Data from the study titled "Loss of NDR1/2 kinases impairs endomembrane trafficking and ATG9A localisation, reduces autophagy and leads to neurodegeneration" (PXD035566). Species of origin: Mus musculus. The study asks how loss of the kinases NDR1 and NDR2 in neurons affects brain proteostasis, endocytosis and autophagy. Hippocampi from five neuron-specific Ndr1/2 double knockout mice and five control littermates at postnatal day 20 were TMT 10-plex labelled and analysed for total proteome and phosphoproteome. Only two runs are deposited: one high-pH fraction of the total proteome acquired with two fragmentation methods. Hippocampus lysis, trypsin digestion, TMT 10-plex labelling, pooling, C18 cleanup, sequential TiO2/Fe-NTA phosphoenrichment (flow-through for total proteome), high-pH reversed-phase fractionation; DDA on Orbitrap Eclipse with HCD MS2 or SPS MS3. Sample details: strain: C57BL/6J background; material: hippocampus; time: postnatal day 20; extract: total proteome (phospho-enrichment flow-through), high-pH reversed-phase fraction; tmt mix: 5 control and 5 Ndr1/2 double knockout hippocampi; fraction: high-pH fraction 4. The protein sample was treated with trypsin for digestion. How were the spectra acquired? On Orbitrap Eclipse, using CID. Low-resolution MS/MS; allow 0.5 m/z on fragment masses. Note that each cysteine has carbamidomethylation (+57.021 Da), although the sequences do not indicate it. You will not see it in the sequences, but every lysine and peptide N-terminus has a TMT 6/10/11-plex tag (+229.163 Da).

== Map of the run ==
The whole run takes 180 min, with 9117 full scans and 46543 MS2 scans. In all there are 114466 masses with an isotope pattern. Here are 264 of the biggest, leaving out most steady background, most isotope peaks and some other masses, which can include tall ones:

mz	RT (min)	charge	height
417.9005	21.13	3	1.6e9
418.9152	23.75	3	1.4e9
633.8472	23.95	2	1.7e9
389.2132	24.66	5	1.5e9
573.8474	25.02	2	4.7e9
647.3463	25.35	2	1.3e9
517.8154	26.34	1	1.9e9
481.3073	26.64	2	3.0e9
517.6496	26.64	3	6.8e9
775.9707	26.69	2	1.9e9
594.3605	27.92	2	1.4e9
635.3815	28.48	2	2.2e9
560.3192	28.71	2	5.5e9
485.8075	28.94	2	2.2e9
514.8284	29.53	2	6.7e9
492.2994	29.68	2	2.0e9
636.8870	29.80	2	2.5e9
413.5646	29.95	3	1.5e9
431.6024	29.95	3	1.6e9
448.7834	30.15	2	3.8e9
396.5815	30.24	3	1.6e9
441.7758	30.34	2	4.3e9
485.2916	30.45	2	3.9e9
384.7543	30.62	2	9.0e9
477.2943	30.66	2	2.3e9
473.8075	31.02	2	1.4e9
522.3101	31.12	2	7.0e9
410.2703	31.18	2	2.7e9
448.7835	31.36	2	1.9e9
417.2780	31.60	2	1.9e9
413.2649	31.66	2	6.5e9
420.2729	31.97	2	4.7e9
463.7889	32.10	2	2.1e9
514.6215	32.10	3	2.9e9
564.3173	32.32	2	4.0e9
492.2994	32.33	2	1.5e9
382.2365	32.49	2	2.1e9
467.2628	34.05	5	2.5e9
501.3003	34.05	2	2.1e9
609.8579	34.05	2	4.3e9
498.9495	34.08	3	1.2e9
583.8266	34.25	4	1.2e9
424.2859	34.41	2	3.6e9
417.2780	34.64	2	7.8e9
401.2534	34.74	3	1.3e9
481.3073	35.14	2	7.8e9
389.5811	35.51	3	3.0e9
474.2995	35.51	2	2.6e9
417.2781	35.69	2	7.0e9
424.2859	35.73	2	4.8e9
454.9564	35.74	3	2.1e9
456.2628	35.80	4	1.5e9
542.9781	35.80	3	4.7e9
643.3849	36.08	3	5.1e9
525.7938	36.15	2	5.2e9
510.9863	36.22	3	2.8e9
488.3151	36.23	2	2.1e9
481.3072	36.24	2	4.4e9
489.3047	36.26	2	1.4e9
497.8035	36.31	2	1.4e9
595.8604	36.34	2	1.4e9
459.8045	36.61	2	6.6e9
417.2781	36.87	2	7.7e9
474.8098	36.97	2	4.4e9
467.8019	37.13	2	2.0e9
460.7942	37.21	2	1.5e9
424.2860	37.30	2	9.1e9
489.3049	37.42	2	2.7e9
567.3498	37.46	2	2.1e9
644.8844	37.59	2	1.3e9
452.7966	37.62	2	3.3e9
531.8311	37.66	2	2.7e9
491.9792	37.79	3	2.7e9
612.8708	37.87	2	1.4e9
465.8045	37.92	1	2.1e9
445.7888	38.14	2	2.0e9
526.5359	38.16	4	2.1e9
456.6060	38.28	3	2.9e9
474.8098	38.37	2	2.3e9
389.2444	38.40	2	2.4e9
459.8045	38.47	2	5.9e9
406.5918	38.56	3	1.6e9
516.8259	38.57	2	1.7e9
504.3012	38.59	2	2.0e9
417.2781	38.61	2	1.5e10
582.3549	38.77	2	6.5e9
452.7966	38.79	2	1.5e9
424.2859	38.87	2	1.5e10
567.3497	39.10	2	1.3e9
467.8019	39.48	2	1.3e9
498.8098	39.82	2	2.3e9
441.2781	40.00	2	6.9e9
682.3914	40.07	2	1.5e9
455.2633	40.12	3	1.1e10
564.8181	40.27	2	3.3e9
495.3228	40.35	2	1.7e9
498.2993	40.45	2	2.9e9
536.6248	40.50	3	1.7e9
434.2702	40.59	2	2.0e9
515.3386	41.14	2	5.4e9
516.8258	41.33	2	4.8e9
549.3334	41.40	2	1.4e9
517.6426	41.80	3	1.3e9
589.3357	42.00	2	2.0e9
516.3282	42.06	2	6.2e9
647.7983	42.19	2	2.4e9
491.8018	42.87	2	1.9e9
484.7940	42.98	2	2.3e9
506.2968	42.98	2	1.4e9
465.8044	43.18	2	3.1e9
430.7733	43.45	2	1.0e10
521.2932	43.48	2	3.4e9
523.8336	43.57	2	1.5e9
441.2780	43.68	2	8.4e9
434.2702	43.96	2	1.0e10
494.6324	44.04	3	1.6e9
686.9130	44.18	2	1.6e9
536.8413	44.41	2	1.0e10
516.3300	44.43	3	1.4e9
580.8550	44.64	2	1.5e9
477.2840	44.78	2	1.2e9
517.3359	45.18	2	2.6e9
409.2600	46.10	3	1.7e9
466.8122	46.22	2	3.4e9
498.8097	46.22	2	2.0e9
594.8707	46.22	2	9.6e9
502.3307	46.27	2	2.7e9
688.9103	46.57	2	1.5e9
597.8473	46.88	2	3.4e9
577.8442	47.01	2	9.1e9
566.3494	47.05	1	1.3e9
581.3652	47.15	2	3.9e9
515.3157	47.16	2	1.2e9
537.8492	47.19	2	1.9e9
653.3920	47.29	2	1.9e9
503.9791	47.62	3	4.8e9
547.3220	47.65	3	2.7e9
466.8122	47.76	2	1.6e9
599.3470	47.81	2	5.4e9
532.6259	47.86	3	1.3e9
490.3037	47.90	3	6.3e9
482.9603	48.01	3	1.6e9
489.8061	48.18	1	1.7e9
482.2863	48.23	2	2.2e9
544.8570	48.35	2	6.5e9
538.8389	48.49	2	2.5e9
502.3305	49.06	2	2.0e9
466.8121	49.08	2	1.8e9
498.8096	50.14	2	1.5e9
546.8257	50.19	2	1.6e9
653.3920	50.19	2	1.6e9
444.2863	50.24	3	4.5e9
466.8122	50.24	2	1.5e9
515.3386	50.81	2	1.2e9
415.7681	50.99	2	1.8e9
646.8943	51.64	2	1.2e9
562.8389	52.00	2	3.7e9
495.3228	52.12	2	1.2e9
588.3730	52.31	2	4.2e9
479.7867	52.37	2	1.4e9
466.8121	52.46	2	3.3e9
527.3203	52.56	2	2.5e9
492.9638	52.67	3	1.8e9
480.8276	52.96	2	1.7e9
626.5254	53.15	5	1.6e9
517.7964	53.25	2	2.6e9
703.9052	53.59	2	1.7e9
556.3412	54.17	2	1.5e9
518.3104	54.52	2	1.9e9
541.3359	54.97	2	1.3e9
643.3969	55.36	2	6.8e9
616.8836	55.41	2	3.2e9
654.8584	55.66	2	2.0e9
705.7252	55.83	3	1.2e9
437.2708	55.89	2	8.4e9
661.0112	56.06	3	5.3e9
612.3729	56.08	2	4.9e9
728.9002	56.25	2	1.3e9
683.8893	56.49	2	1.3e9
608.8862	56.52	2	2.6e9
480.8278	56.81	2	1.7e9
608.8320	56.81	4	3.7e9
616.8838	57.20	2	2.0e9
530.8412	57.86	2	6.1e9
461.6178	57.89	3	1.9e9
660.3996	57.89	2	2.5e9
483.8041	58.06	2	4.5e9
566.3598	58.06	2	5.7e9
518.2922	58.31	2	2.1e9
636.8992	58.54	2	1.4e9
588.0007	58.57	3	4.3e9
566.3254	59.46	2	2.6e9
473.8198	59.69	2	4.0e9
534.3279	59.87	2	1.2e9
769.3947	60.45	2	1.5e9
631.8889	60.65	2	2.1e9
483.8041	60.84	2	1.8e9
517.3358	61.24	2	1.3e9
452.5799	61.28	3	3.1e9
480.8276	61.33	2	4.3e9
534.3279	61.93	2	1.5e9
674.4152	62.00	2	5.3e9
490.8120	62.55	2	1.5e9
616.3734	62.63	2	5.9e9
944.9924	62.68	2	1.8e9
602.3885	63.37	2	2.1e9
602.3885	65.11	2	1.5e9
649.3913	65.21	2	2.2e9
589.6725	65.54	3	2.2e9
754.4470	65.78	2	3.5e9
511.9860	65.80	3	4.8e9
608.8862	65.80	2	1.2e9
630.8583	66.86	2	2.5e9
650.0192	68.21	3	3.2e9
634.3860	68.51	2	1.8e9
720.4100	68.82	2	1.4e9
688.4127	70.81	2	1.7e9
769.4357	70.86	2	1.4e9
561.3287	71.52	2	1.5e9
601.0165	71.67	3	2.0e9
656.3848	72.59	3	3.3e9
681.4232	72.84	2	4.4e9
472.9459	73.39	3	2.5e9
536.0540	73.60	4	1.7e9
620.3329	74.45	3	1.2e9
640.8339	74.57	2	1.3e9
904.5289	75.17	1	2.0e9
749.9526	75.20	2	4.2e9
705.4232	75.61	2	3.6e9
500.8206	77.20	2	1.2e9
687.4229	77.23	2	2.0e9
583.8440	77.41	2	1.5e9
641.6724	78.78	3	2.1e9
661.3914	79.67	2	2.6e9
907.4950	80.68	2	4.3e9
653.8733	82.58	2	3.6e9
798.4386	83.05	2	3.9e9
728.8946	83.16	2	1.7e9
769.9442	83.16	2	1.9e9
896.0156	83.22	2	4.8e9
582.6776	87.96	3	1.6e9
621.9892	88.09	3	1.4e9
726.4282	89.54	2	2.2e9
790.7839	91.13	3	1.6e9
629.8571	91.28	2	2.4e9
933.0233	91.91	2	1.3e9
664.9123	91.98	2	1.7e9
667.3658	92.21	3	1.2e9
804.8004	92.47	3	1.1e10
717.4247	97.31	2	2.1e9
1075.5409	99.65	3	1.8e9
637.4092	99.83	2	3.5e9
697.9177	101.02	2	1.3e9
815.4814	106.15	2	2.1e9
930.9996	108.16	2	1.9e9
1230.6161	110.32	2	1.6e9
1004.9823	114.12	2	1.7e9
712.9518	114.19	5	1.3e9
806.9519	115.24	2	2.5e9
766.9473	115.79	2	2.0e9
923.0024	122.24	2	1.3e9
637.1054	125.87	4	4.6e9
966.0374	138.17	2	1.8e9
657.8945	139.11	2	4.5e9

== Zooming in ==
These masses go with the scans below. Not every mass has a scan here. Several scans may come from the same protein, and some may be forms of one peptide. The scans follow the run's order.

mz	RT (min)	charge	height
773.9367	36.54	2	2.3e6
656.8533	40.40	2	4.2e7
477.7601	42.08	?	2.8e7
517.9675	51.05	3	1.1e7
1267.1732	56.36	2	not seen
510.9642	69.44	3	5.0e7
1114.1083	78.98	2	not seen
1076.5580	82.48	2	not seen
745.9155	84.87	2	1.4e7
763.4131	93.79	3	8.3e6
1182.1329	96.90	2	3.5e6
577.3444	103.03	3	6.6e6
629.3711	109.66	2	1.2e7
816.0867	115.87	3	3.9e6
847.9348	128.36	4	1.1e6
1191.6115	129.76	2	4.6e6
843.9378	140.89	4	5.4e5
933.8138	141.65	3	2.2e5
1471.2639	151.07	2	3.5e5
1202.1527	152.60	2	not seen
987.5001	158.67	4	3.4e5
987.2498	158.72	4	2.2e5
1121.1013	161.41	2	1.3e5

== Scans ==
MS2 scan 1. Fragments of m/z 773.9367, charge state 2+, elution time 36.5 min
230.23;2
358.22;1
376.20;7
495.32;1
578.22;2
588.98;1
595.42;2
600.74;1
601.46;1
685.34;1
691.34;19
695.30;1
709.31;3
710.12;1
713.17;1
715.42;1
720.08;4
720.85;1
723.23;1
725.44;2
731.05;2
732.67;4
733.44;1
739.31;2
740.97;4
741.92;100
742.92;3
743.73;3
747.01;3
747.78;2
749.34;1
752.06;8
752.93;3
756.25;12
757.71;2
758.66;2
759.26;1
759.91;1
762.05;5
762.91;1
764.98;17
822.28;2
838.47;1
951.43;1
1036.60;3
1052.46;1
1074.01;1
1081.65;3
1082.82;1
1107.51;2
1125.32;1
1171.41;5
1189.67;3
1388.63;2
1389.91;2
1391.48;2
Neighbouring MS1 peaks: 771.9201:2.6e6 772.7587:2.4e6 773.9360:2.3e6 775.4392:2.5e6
Fragment ions: y1 (376.20) | b4-H2O (691.34) | b4 (709.31) | b4 isotope (710.12) | y4 (725.44) | precursor-H2O++ (764.98) | y8 (1189.67)
Rank 1: QHTILM[+15.9949]SDK
Certainty: 99%
Protein: Microtubule-actin cross-linking factor 1, isoforms 1/2/3/4 (Macf1, Q9QXZ0)

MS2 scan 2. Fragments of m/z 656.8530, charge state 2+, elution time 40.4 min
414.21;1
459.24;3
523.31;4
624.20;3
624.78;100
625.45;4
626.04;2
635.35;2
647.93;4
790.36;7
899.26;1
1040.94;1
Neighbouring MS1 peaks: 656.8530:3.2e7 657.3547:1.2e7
Fragment ions: b2 (414.21) | y2 (523.31) | precursor-H2O++ (647.93) | b5 (790.36)
Rank 1: ALCTDM[+15.9949]K
Certainty: 90%
Protein: Arf-GAP with GTPase, ANK repeat and PH domain-containing protein 2 (Agap2, Q3UHD9)

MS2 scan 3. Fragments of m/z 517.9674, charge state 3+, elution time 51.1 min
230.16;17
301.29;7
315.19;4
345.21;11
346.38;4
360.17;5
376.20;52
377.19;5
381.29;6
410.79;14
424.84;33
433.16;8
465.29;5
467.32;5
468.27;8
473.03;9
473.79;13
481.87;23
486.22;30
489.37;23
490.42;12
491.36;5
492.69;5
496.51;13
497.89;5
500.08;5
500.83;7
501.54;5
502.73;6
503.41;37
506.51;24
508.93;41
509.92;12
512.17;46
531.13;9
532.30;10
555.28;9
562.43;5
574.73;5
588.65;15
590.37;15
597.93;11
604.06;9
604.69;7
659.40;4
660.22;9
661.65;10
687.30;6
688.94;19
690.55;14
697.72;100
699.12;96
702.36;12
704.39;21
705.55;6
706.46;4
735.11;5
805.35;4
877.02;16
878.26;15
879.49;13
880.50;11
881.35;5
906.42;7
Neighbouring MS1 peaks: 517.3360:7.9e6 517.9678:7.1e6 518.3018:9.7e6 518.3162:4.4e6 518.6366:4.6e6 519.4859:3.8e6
Fragment ions: b1 (345.21) | b4++ (360.17) | y1 (376.20) | y1 isotope (377.19) | b5++ (424.84) | b6++ or y6-H2O++ (481.87) | y2 (489.37) | precursor-H2O+++ (512.17) | b7++ (532.30) | b3-NH3 (555.28) | b8++ (588.65) | y3 (590.37) | y4 (704.39) | y4 isotope (705.55)
Rank 1: DRAFENTLK
Certainty: 99%
Protein: Diacylglycerol kinase delta (Dgkd, E9PUQ8)

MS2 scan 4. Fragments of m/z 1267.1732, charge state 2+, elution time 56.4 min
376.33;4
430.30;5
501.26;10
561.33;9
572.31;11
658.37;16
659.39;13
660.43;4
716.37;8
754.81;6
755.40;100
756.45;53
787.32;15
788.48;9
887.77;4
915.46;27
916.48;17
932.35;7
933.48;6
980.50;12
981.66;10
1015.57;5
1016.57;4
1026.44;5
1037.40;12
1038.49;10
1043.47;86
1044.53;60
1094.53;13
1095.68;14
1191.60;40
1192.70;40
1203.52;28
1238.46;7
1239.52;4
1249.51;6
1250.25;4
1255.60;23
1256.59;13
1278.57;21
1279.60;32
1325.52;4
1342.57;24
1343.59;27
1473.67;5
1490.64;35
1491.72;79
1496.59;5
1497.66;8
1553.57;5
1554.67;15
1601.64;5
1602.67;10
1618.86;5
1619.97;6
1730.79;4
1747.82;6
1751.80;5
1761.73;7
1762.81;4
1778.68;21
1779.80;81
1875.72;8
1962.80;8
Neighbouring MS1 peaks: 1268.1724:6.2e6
Fragment ions: y1 (376.33) | b2 (430.30) | b3 (501.26) | y3 (561.33) | b4 (572.31) | y4 (658.37) | b6 (716.37) | y5 (755.40) | y5 isotope (756.45) | b7 (787.32) | b7 isotope (788.48) | b8 (915.46) | b8 isotope (916.48) | y7 (980.50) | a9 (1015.57) | b9-NH3 (1026.44) | y8 (1037.40) | y8 isotope (1038.49) | b9 (1043.47) | b9 isotope (1044.53) | y9 (1094.53) | y10 (1191.60) | b11-NH3 (1238.46) | b11-NH3 isotope (1239.52) | b11 (1255.60) | b11 isotope (1256.59) | y11 (1278.57) | b12-NH3 (1325.52) | b12 (1342.57) | y13-NH3 (1473.67) | y13 (1490.64) | b14 (1496.59) | b15 (1553.57) | y14-NH3 (1601.64) | y14 (1618.86) | b17-NH3 (1761.73) | b17-NH3 isotope (1762.81) | b17 (1778.68) | b18 (1875.72)
Rank 1: SLAASGAQQPDSPGGPQPPGQK
Certainty: 99%
Protein: Intracellular hyaluronan-binding protein 4 (Habp4, Q9JKS5)

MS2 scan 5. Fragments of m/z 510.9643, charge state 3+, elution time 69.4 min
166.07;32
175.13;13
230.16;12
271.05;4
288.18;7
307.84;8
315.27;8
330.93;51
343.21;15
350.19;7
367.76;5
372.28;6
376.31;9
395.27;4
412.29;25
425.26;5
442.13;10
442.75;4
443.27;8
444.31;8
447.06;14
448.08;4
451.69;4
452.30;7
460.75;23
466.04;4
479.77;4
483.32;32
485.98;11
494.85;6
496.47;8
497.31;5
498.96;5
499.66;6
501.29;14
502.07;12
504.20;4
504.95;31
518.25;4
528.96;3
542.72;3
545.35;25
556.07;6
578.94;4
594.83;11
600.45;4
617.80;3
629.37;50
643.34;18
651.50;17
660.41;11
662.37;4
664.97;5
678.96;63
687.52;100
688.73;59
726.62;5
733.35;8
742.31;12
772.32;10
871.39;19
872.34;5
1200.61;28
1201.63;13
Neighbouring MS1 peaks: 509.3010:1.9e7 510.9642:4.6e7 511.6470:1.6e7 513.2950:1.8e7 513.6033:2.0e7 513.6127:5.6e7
Fragment ions: y2++ (166.07) | y1 (175.13) | a1 or b4++ (315.27) | y5++ (330.93) | b1 (343.21) | y6++ (395.27) | y3-H2O (442.13) | y7-H2O++ (442.75) | y7++ (451.69) | b7++ (479.77) | b3-H2O (483.32) | b3 (501.29) | precursor-H2O+++ (504.95) | y10++ (594.83) | b4 (629.37) | y5-NH3 (643.34) | y5 (660.41) | b10++ (678.96) | b5 (742.31) | y6-NH3 (772.32) | b6 (871.39) | b6 isotope (872.34) | b9 (1200.61) | b9 isotope (1201.63)
Rank 1: ITGQLESLERR
Certainty: 99%
Protein: Microtubule-actin cross-linking factor 1, isoforms 1/2/3/4 (Macf1, Q9QXZ0)

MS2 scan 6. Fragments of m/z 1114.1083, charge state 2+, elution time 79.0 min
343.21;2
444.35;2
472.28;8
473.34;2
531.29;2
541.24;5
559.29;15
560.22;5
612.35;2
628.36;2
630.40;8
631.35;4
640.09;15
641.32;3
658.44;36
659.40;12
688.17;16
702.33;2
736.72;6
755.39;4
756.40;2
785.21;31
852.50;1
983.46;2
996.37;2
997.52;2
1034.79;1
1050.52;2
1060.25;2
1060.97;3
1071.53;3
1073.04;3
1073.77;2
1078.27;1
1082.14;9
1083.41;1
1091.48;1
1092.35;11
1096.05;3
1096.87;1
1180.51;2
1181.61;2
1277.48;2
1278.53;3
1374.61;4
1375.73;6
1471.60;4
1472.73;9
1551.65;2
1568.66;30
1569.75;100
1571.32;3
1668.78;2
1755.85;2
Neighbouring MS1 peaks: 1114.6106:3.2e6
Fragment ions: b1 (343.21) | b2 (472.28) | b2 isotope (473.34) | a3 (531.29) | b3-H2O (541.24) | b3 (559.29) | b3 isotope (560.22) | a4 (630.40) | b4 (658.44) | b4 isotope (659.40) | y16++ (688.17) | b5 (755.39) | b5 isotope (756.40) | y18++ (785.21) | b6 (852.50) | y16 (1374.61) | y17 (1471.60) | y18 (1568.66) | b17 (1755.85)
Rank 1: LESVPPPPPSPSAAAAGAPGAR isolated at M+1
Certainty: 99%
Protein: Arf-GAP with GTPase, ANK repeat and PH domain-containing protein 2 (Agap2, Q3UHD9)

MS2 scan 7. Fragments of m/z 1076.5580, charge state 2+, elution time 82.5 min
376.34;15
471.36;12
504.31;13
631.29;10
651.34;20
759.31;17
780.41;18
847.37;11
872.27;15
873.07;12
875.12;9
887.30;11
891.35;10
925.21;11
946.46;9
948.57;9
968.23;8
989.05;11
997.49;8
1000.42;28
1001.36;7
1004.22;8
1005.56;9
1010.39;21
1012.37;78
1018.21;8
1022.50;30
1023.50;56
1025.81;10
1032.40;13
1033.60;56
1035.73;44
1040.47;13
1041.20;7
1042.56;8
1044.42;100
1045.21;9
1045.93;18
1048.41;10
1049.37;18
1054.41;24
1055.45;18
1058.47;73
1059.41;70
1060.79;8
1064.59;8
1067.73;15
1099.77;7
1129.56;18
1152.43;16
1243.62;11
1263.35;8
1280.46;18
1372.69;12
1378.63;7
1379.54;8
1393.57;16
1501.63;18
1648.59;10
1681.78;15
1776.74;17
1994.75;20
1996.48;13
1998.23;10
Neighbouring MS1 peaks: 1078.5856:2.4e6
Fragment ions: y1 (376.34) | b2 (471.36) | y2 (504.31) | b3 (631.29) | y3 (651.34) | b4 (759.31) | y4 (780.41) | b5 (872.27) | y5-H2O (891.35) | b6 (1000.42) | b6 isotope (1001.36) | y6 (1023.50) | precursor-H2O++ (1067.73) | b7 (1129.56) | y7 (1152.43) | b8 (1243.62) | y8 (1280.46) | b9 (1372.69) | y9 (1393.57) | b10 (1501.63) | b11 (1648.59) | y11 (1681.78) | b12 (1776.74)
Rank 1: LQCQLQENEEFQK
Certainty: 99%
Protein: Microtubule-actin cross-linking factor 1, isoforms 1/2/3/4 (Macf1, Q9QXZ0)

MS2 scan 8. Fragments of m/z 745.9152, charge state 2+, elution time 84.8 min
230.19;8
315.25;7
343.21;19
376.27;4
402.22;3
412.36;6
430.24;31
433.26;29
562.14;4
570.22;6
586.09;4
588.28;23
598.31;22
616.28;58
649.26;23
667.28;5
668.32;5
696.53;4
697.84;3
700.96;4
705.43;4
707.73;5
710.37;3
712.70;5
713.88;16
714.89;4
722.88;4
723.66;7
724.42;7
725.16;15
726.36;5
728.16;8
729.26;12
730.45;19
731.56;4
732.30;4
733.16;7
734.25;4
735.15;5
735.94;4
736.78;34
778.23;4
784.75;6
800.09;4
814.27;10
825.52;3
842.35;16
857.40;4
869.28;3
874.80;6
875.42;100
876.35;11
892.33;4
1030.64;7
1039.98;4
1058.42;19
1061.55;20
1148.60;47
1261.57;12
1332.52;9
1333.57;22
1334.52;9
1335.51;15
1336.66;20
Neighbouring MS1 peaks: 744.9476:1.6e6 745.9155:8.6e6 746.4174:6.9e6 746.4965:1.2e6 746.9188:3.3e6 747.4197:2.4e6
Fragment ions: a1 (315.25) | b1 (343.21) | y1 (376.27) | a2 (402.22) | b2-H2O (412.36) | b2 (430.24) | y2 (433.26) | a3 (588.28) | b3-H2O (598.31) | b3 (616.28) | y4 (649.26) | precursor-H2O++ (736.78) | b5 (842.35) | y6-H2O (857.40) | y6 (875.42) | y6 isotope (876.35) | b7 (1058.42) | y7 (1061.55) | y8 (1148.60)
Rank 1: LSWPESEGK
Certainty: 99%
Protein: Arf-GAP with GTPase, ANK repeat and PH domain-containing protein 2 (Agap2, Q3UHD9)

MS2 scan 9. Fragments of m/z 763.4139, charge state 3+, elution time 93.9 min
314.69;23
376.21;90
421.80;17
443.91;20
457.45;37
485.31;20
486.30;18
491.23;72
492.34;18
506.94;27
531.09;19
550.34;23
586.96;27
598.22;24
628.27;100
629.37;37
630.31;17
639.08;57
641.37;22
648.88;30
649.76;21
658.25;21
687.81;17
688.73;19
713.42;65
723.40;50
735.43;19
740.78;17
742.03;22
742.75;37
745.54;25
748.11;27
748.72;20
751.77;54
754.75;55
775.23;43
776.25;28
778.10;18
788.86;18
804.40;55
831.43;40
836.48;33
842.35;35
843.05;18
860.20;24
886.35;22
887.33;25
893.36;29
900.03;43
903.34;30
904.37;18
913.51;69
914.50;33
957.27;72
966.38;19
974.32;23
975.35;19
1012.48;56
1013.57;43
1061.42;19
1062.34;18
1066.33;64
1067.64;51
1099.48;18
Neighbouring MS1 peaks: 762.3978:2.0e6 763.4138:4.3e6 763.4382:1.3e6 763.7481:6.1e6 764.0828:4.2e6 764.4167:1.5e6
Fragment ions: y3++ (314.69) | y1 (376.21) | b3 (485.31) | y2 (491.23) | y2 isotope (492.34) | b8++ (506.94) | b9++ (550.34) | b4 (598.22) | y3 (628.27) | y3 isotope (629.37) | y9++ (639.08) | b11-H2O++ (648.88) | b11++ (658.25) | b5 (713.42) | y4 (775.23) | y4 isotope (776.25) | y12++ (788.86) | b14++ (831.43) | b6 (842.35) | y5-NH3 (886.35) | y5 (903.34) | y5 isotope (904.37) | b7 (913.51) | b7 isotope (914.50) | b16++ (957.27) | y6 (974.32) | b8 (1012.48) | b8 isotope (1013.57) | y7 (1061.42) | b9 (1099.48)
Rank 1: ALALDEAVSQSAQFHDK
Certainty: 99%
Protein: Microtubule-actin cross-linking factor 1, isoforms 1/2/3/4 (Macf1, Q9QXZ0)

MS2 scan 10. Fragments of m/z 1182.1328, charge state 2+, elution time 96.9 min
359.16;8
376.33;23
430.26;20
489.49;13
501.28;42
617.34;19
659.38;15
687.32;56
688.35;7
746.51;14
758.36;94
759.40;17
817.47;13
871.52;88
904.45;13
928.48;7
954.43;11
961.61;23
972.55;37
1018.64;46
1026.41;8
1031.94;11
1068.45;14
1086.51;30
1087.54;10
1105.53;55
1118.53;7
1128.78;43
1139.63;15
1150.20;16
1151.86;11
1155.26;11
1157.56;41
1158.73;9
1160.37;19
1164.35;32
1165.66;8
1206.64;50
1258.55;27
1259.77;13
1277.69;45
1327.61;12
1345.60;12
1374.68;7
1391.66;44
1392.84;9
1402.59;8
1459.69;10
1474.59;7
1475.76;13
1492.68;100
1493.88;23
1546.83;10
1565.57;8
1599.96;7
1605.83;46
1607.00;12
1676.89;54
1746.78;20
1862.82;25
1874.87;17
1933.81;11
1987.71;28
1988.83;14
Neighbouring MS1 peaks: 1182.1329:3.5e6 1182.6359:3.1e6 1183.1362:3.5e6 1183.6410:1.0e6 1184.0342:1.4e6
Fragment ions: b1 (359.16) | y1 (376.33) | b2 (430.26) | y2 (489.49) | b3 (501.28) | y3 (617.34) | a4 (659.38) | b4 (687.32) | b4 isotope (688.35) | y4 (746.51) | b5 (758.36) | b5 isotope (759.40) | y5 (817.47) | b6 (871.52) | y6 (904.45) | b7-H2O (954.43) | y7 (961.61) | b7 (972.55) | y8 (1018.64) | b8-H2O (1068.45) | b8 (1086.51) | y9 (1105.53) | b9-H2O (1139.63) | b9 (1157.56) | b9 isotope (1158.73) | y10 (1206.64) | b10 (1258.55) | y11 (1277.69) | b11-H2O (1327.61) | b11 (1345.60) | y12 (1391.66) | y12 isotope (1392.84) | b12 (1402.59) | b13 (1459.69) | y13-H2O (1474.59) | y13-NH3 (1475.76) | y13 (1492.68) | b14 (1546.83) | y14 (1605.83) | y14 isotope (1607.00) | y15 (1676.89) | b16 (1746.78) | y16 (1862.82) | b17 (1874.87)
Rank 1: EAAWAITNATSGGSAEQIK
Certainty: 99%
Protein: Importin subunit alpha-5 (Kpna1, Q60960)

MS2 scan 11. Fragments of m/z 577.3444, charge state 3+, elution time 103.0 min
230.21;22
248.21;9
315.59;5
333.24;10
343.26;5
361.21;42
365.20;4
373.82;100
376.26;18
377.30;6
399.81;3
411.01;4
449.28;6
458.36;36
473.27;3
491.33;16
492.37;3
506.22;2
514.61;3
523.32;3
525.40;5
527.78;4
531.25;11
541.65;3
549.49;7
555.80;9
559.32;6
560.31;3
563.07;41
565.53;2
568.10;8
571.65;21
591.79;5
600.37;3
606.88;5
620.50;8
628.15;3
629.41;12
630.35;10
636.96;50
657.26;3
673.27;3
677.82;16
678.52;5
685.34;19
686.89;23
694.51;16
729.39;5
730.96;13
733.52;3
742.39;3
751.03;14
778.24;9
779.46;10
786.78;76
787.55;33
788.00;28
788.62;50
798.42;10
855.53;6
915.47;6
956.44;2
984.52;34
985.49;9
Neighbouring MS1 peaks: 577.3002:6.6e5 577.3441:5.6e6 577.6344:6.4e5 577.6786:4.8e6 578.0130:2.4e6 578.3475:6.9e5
Fragment ions: b1 (343.26) | y4++ (373.82) | y1 (376.26) | y1 isotope (377.30) | b5++ (399.81) | y2-H2O (473.27) | y2 (491.33) | y2 isotope (492.37) | y7++ (523.32) | precursor-H2O+++ (571.65) | b9++ (620.50) | y3-H2O (629.41) | y9++ (636.96) | b10++ (677.82) | b4 (685.34) | y10++ (694.51) | y4-NH3 (729.39) | b5 (798.42) | b6 (855.53) | y6-NH3 (915.47) | b7 (984.52) | b7 isotope (985.49)
Rank 1: LDNLLGEVRDK
Certainty: 99%
Protein: Microtubule-actin cross-linking factor 1, isoforms 1/2/3/4 (Macf1, Q9QXZ0)

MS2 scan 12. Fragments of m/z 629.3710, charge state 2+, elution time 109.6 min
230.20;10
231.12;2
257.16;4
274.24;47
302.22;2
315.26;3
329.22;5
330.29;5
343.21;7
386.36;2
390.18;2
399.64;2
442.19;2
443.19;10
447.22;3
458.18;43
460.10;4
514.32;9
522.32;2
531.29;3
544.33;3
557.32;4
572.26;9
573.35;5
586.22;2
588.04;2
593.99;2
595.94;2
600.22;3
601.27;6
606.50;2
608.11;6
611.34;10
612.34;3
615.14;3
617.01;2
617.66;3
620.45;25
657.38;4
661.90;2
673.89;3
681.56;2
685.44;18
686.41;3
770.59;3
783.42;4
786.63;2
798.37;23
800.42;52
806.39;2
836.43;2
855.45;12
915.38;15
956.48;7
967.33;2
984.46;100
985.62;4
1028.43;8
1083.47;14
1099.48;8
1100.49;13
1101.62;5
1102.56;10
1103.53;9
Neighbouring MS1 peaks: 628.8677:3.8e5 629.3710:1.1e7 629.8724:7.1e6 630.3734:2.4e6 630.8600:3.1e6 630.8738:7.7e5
Relative to scan 11, the neutral mass is about 472.28 Da lighter. Shared peaks include scan 11's b1, b4, b5, b6 and b7.
Fragment ions: y2-NH3 (257.16) | y2 (274.24) | a1 (315.26) | b1 (343.21) | y4-H2O (442.19) | y4-NH3 (443.19) | b2 (458.18) | y4 (460.10) | a3 (544.33) | b3 (572.26) | precursor-H2O++ (620.45) | a4 (657.38) | b4 (685.44) | y7-NH3 (783.42) | b5 (798.37) | y7 (800.42) | b6 (855.45) | y8 (915.38) | a7 (956.48) | b7 (984.46) | b7 isotope (985.62) | b8 (1083.47)
Rank 1: LDNLLGEVR
Certainty: 99%
Protein: Microtubule-actin cross-linking factor 1, isoforms 1/2/3/4 (Macf1, Q9QXZ0)

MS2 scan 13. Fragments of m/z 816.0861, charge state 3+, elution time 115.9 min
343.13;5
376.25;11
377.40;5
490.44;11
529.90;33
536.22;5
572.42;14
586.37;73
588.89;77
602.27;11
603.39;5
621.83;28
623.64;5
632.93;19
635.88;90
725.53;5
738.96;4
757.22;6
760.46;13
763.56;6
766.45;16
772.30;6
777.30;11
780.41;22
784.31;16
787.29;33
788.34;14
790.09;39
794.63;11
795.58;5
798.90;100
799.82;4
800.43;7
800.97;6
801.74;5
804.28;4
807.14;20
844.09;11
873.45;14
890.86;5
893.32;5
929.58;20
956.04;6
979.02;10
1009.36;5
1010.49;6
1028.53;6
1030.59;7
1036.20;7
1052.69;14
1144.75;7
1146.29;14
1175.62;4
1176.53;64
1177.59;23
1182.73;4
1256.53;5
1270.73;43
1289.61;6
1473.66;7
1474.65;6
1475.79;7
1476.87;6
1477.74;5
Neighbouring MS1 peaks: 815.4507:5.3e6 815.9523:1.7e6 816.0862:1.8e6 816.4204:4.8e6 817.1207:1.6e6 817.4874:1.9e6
Fragment ions: y1 (376.25) | b7++ (529.90) | y2 (536.22) | b8++ (586.37) | y7++ (588.89) | b9++ (635.88) | b11++ (777.30) | y4 (780.41) | y5 (893.32) | b14++ (956.04) | a7 (1030.59) | b15++ (1036.20) | y7 (1176.53) | y7 isotope (1177.59) | b9 (1270.73)
Rank 1: YQGHVEDLVPWIDECK
Certainty: 90%
Protein: Microtubule-actin cross-linking factor 1, isoforms 1/2/3/4 (Macf1, Q9QXZ0)

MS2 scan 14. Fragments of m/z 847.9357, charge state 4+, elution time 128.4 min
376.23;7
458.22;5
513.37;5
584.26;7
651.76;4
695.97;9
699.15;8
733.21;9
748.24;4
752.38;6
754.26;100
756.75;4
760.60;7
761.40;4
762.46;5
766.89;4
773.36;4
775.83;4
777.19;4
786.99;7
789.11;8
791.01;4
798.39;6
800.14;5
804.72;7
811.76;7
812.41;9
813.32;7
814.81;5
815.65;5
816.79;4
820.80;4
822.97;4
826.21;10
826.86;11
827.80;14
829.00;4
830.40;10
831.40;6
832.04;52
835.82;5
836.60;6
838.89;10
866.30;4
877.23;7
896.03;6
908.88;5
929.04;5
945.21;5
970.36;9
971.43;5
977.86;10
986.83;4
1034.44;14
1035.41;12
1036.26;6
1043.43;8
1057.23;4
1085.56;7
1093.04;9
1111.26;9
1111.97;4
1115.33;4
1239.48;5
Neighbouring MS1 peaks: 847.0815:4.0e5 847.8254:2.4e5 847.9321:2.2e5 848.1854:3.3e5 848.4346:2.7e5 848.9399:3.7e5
Fragment ions: y1 (376.23) | b2 (458.22) | y3 (584.26) | y4 (699.15) | y18-H2O+++ or y18-NH3+++ (754.26) | y5 (830.40) | y5 isotope (831.40) | y14++ (908.88) | b16++ (986.83) | b17-H2O++ (1034.44) | b17++ (1043.43) | y7 (1057.23) | b18++ (1093.04) | b8 (1111.26) | b9 (1239.48)
Rank 1: VEPQLAEDQPVHGDLDLVM[+15.9949]NLMDAHK
Certainty: 90%
Next best: VEPQLAEDQPVHGDLDLVMNLM[+15.9949]DAHK, probability 5%
Positional isomers that this scan does not fully resolve.
Protein: Microtubule-actin cross-linking factor 1, isoforms 1/2/3/4 (Macf1, Q9QXZ0)

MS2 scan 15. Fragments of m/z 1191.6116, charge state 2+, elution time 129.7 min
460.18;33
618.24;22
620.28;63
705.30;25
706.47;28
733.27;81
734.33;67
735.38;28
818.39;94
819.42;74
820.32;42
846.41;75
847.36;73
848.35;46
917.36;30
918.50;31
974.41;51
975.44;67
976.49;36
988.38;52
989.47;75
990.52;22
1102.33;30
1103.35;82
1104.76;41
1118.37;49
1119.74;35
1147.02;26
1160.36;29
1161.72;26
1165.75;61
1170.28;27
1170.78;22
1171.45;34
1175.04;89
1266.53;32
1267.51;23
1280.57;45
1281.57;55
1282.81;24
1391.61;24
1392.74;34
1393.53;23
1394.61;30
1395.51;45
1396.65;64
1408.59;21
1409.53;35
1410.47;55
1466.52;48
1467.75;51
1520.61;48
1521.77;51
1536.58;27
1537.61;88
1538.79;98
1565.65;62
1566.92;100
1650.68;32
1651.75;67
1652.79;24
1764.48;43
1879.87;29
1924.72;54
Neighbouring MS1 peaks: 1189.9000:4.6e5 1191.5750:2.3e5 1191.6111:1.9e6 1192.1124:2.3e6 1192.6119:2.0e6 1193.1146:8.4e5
Fragment ions: b2 (460.18) | y5 (618.24) | b3 (620.28) | a4 (705.30) | b4 (733.27) | y7 (818.39) | b5 (846.41) | y8 (917.36) | b6 (974.41) | y9 (988.38) | b7 (1102.33) | y11 (1280.57) | y12-NH3 (1391.61) | b9 (1394.61) | y12 (1408.59) | y13 (1536.58) | b12 (1651.75) | b12 isotope (1652.79)
Rank 1: TECLIQQYEAVSLLNSER
Certainty: 99%
Protein: Microtubule-actin cross-linking factor 1, isoforms 1/2/3/4 (Macf1, Q9QXZ0)

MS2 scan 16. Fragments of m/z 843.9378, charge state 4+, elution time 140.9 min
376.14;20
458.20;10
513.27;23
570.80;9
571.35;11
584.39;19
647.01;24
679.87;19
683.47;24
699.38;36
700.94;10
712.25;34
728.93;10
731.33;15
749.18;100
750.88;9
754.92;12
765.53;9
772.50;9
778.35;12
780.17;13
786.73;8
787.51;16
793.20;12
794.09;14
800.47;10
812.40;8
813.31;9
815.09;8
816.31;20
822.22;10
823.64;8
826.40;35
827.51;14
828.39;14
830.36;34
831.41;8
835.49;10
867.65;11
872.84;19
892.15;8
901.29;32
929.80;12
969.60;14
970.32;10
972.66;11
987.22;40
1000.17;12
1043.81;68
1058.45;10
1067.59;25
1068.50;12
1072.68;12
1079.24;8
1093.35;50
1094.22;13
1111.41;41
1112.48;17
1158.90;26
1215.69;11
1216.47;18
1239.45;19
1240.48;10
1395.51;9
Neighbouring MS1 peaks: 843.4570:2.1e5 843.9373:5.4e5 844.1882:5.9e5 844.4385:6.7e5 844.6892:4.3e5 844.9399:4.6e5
Relative to scan 14, the neutral mass is about 15.99 Da lighter. The peaks in common include that scan's b9, b16++, b17++, b18++, y1, y3, y4 and y5. Shifted by that mass, divided by the ion's charge: that scan's y14++ to 901.29.
Fragment ions: y1 (376.14) | b2 (458.20) | y2 (513.27) | y3 (584.39) | y16+++ (679.87) | b4 (683.47) | y4 (699.38) | y10++ (700.94) | y17+++ (712.25) | y18+++ (754.92) | y19+++ (793.20) | y5-H2O (812.40) | y5-NH3 (813.31) | y12++ or b13++ (815.09) | y5 (830.36) | y5 isotope (831.41) | b6 (867.65) | b14++ or y13++ (872.84) | y14++ (901.29) | b15++ (929.80) | y15++ (969.60) | y24+++ (972.66) | b16++ (987.22) | b17++ (1043.81) | y17++ (1067.59) | b18++ (1093.35) | b8 (1111.41) | b8 isotope (1112.48) | b19++ (1158.90) | b20++ (1215.69) | b9 (1239.45) | b9 isotope (1240.48) | b23++ (1395.51)
Rank 1: VEPQLAEDQPVHGDLDLVMNLMDAHK
Certainty: 99%
Protein: Microtubule-actin cross-linking factor 1, isoforms 1/2/3/4 (Macf1, Q9QXZ0)

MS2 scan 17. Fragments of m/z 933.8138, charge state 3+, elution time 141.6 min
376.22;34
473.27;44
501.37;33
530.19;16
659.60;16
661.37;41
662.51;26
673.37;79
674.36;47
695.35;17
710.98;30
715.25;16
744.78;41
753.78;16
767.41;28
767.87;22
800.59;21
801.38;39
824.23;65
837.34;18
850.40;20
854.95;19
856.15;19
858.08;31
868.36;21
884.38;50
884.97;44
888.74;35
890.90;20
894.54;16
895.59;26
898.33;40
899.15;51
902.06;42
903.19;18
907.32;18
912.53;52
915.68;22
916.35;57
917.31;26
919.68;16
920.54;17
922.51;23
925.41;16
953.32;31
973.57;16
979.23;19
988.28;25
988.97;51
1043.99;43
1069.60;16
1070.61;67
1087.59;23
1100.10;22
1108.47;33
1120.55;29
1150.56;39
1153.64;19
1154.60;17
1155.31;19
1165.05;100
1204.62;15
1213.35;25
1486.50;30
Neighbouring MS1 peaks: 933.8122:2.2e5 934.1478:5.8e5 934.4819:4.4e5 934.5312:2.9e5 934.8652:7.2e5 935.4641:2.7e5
Fragment ions: y1 (376.22) | a2 (473.27) | b2 (501.37) | a3 (530.19) | y4 (661.37) | b11++ (710.98) | b12++ (767.41) | y5 or b13++ (824.23) | b14++ (888.74) | y6 (895.59) | b15++ (953.32) | b16++ (988.97) | y19++ (1150.56) | y8 (1153.64) | b19++ (1155.31)
Rank 1: RN[+0.9840]GSGINPYCALIEEAYGLDK
Certainty: 40%
Next best: R[+0.9840]NGSGINPYCALIEEAYGLDK, probability 20%; GPFELEAFYSDPQGVPYPEAK, probability 15%; RNGSGIN[+0.9840]PYCALIEEAYGLDK, probability 5%
Protein: Importin subunit alpha-5 (Kpna1, Q60960), if the peptide is right

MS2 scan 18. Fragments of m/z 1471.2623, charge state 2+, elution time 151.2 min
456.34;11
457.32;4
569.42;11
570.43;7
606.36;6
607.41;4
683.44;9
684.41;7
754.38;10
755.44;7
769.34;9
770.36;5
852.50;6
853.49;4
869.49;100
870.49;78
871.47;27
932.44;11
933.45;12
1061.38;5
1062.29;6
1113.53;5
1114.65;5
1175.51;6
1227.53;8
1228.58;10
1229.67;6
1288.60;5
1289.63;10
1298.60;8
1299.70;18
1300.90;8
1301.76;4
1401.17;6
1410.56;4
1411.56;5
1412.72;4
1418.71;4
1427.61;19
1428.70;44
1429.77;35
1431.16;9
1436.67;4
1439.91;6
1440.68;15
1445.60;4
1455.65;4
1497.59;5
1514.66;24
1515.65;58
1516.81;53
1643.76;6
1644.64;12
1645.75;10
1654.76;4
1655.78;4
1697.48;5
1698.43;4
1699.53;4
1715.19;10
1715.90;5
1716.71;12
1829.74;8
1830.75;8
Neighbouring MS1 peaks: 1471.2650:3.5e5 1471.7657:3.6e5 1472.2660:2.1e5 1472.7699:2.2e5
Fragment ions: b2 (456.34) | b2 isotope (457.32) | b3 (569.42) | y3 (606.36) | b4 (683.44) | b5 (754.38) | y4 (769.34) | y4 isotope (770.36) | b6-NH3 (852.50) | b6-NH3 isotope (853.49) | b6 (869.49) | y5 (932.44) | y6 (1061.38) | b8 (1113.53) | b9 (1227.53) | y8 (1288.60) | b10 (1298.60) | b11 (1427.61) | y10-NH3 (1497.59) | y10 (1514.66) | y11 (1643.76)
Rank 1: LLINADPFNAEPENLEYYTEK
Certainty: 99%
Protein: Diacylglycerol kinase delta (Dgkd, E9PUQ8)

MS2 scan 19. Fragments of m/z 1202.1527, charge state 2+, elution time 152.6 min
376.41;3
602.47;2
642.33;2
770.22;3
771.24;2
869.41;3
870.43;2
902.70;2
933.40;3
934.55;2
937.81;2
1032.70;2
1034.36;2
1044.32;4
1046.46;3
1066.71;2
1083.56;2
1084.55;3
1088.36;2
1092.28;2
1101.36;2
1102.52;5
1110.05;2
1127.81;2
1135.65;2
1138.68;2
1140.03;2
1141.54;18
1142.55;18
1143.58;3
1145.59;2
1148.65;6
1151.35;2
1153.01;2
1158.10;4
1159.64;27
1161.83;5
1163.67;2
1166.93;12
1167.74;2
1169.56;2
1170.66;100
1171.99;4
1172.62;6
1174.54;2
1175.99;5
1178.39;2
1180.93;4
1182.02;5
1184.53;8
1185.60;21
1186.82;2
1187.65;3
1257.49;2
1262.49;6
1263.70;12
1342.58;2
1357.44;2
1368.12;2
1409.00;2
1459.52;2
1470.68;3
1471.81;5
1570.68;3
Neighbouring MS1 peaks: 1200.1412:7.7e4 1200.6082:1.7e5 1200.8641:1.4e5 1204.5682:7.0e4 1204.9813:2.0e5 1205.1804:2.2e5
Fragment ions: b6 (933.40) | b6 isotope (934.55) | b7 (1034.36) | y10 (1141.54) | b9 (1262.49) | b10-NH3 (1342.58) | y13 (1470.68)
Rank 1: M[+15.9949]SELQVTLDPVQLESSLLR
Certainty: 60%
Next best: EILERRGSGELYEHEK, probability 10%
More than one sequence is compatible with the scan.
Protein: Microtubule-actin cross-linking factor 1, isoforms 1/2/3/4 (Macf1, Q9QXZ0), if the peptide is right

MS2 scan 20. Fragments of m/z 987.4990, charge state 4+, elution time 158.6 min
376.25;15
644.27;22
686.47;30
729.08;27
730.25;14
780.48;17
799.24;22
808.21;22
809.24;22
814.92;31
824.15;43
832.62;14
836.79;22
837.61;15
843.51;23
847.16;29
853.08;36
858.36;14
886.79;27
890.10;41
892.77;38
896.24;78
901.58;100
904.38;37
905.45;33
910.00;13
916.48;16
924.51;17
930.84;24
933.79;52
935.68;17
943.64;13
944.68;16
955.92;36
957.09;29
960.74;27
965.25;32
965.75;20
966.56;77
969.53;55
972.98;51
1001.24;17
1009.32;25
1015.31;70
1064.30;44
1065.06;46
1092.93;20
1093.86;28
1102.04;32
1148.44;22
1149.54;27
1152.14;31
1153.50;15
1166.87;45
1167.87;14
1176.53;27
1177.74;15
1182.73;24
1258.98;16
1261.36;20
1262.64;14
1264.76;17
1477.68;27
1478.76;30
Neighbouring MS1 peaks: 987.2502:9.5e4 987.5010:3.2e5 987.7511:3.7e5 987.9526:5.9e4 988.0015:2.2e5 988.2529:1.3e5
Fragment ions: y5 (644.27) | b9++ (686.47) | b11++ (780.48) | y13++ (808.21) | b20+++ (853.08) | y7 (904.38) | y15++ (910.00) | b16++ or b25+++ (1064.30) | b17++ (1092.93) | y9 (1148.44) | b18++ (1166.87) | y12 (1477.68) | y12 isotope (1478.76)
Rank 1: TEEREQQLQSTLQQAQGFHSEIEDFLLELNR isolated at M+1
Certainty: 75%
Next best: TEEREQQLQSTLQ[+0.9840]QAQGFHSEIEDFLLELNR, probability 10%
The extra dalton could be deamidation or an isotope peak.
Protein: Microtubule-actin cross-linking factor 1, isoforms 1/2/3/4 (Macf1, Q9QXZ0)

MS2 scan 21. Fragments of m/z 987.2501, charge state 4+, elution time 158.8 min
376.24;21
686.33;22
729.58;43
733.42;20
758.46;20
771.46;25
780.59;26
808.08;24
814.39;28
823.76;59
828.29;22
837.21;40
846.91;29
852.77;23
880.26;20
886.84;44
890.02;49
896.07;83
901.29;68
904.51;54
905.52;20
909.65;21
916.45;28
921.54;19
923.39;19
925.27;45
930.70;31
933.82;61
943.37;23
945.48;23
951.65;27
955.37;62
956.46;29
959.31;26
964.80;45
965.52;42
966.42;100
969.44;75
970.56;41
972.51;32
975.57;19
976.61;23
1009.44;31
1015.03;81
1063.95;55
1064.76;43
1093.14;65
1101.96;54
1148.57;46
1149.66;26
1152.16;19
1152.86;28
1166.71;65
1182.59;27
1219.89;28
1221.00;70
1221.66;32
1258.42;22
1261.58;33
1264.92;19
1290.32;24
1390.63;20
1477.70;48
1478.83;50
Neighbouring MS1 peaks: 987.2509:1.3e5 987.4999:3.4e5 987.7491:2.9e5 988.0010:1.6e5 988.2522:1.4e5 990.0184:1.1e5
Fragment ions: b9++ (686.33) | b11++ (780.59) | y13++ (808.08) | b12++ (837.21) | y7 (904.51) | y7 isotope (905.52) | y17++ (1009.44) | b24+++ (1015.03) | b17++ (1093.14) | y9 (1148.57) | y9 isotope (1149.66) | b18++ (1166.71) | b28+++ (1182.59) | y10 (1261.58) | y11 (1390.63) | y12 (1477.70) | y12 isotope (1478.83)
Rank 1: TEEREQQLQSTLQQAQGFHSEIEDFLLELNR
Certainty: 99%
Protein: Microtubule-actin cross-linking factor 1, isoforms 1/2/3/4 (Macf1, Q9QXZ0)

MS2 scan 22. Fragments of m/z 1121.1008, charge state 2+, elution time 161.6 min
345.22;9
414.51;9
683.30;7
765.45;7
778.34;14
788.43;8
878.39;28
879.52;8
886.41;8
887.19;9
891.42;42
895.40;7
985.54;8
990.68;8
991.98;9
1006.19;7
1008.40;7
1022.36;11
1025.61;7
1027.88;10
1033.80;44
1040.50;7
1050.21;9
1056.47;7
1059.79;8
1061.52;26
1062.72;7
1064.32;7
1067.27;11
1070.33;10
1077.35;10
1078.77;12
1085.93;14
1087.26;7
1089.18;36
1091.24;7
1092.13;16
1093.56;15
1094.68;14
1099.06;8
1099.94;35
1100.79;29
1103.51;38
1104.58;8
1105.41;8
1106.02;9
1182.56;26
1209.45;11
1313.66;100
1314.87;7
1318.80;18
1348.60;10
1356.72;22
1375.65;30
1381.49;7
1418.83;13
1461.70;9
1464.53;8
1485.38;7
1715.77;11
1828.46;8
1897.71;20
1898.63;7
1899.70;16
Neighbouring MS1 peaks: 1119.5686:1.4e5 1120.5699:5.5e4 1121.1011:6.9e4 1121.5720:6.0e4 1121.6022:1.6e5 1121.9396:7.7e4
Fragment ions: y3 (345.22) | b2 (414.51) | b6 (886.41) | b7 (1033.80)
Rank 1: IALTEEFSQVYSLADGIR
Certainty: 90%
Protein: Zinc finger ZZ-type and EF-hand domain-containing protein 1 (Zzef1, Q5SSH7)

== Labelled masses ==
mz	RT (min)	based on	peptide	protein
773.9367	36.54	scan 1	QHTILM[+15.9949]SDK	Macf1
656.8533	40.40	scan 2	ALCTDM[+15.9949]K	Agap2
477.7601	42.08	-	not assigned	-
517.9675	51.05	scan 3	DRAFENTLK	Dgkd
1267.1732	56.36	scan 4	SLAASGAQQPDSPGGPQPPGQK	Habp4
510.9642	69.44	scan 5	ITGQLESLERR	Macf1
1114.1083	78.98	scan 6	LESVPPPPPSPSAAAAGAPGAR isolated at M+1	Agap2
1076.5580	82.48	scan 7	LQCQLQENEEFQK	Macf1
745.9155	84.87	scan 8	LSWPESEGK	Agap2
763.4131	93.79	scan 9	ALALDEAVSQSAQFHDK	Macf1
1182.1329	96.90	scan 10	EAAWAITNATSGGSAEQIK	Kpna1
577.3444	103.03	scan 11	LDNLLGEVRDK	Macf1
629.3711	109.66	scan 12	LDNLLGEVR	Macf1
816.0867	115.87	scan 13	YQGHVEDLVPWIDECK	Macf1
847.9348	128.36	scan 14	VEPQLAEDQPVHGDLDLVM[+15.9949]NLMDAHK (site uncertain)	Macf1
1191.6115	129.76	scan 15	TECLIQQYEAVSLLNSER	Macf1
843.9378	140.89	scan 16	VEPQLAEDQPVHGDLDLVMNLMDAHK	Macf1
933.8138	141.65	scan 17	RN[+0.9840]GSGINPYCALIEEAYGLDK (only a guess)	Kpna1, if the peptide is right
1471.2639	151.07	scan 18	LLINADPFNAEPENLEYYTEK	Dgkd
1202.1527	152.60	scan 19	M[+15.9949]SELQVTLDPVQLESSLLR (uncertain)	Macf1, if the peptide is right
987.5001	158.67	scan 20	TEEREQQLQSTLQQAQGFHSEIEDFLLELNR isolated at M+1 (uncertain)	Macf1
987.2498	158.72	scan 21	TEEREQQLQSTLQQAQGFHSEIEDFLLELNR	Macf1
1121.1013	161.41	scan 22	IALTEEFSQVYSLADGIR	Zzef1

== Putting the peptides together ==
- Scans 1, 5, 7, 9, 11, 12, 13, 14, 15, 16, 20 and 21: 10 peptides of Microtubule-actin cross-linking factor 1, isoforms 1/2/3/4 (Macf1, Q9QXZ0). These scans cover residues 332-340, 4793-4805, 4872-4887, 5382-5392, 5713-5730, 5839-5855, 6276-6306, 6587-6597 and 6636-6661 of its 7354 residues. Scan 19 may belong here too.
- Scans 2, 6 and 8: 3 peptides of Arf-GAP with GTPase, ANK repeat and PH domain-containing protein 2 (Agap2, Q3UHD9). These scans cover residues 24-45, 210-218 and 528-534 of its 1186 residues.
- Scans 3 and 18: 2 peptides of Diacylglycerol kinase delta (Dgkd, E9PUQ8). These scans cover residues 743-763 and 944-952 of its 1220 residues.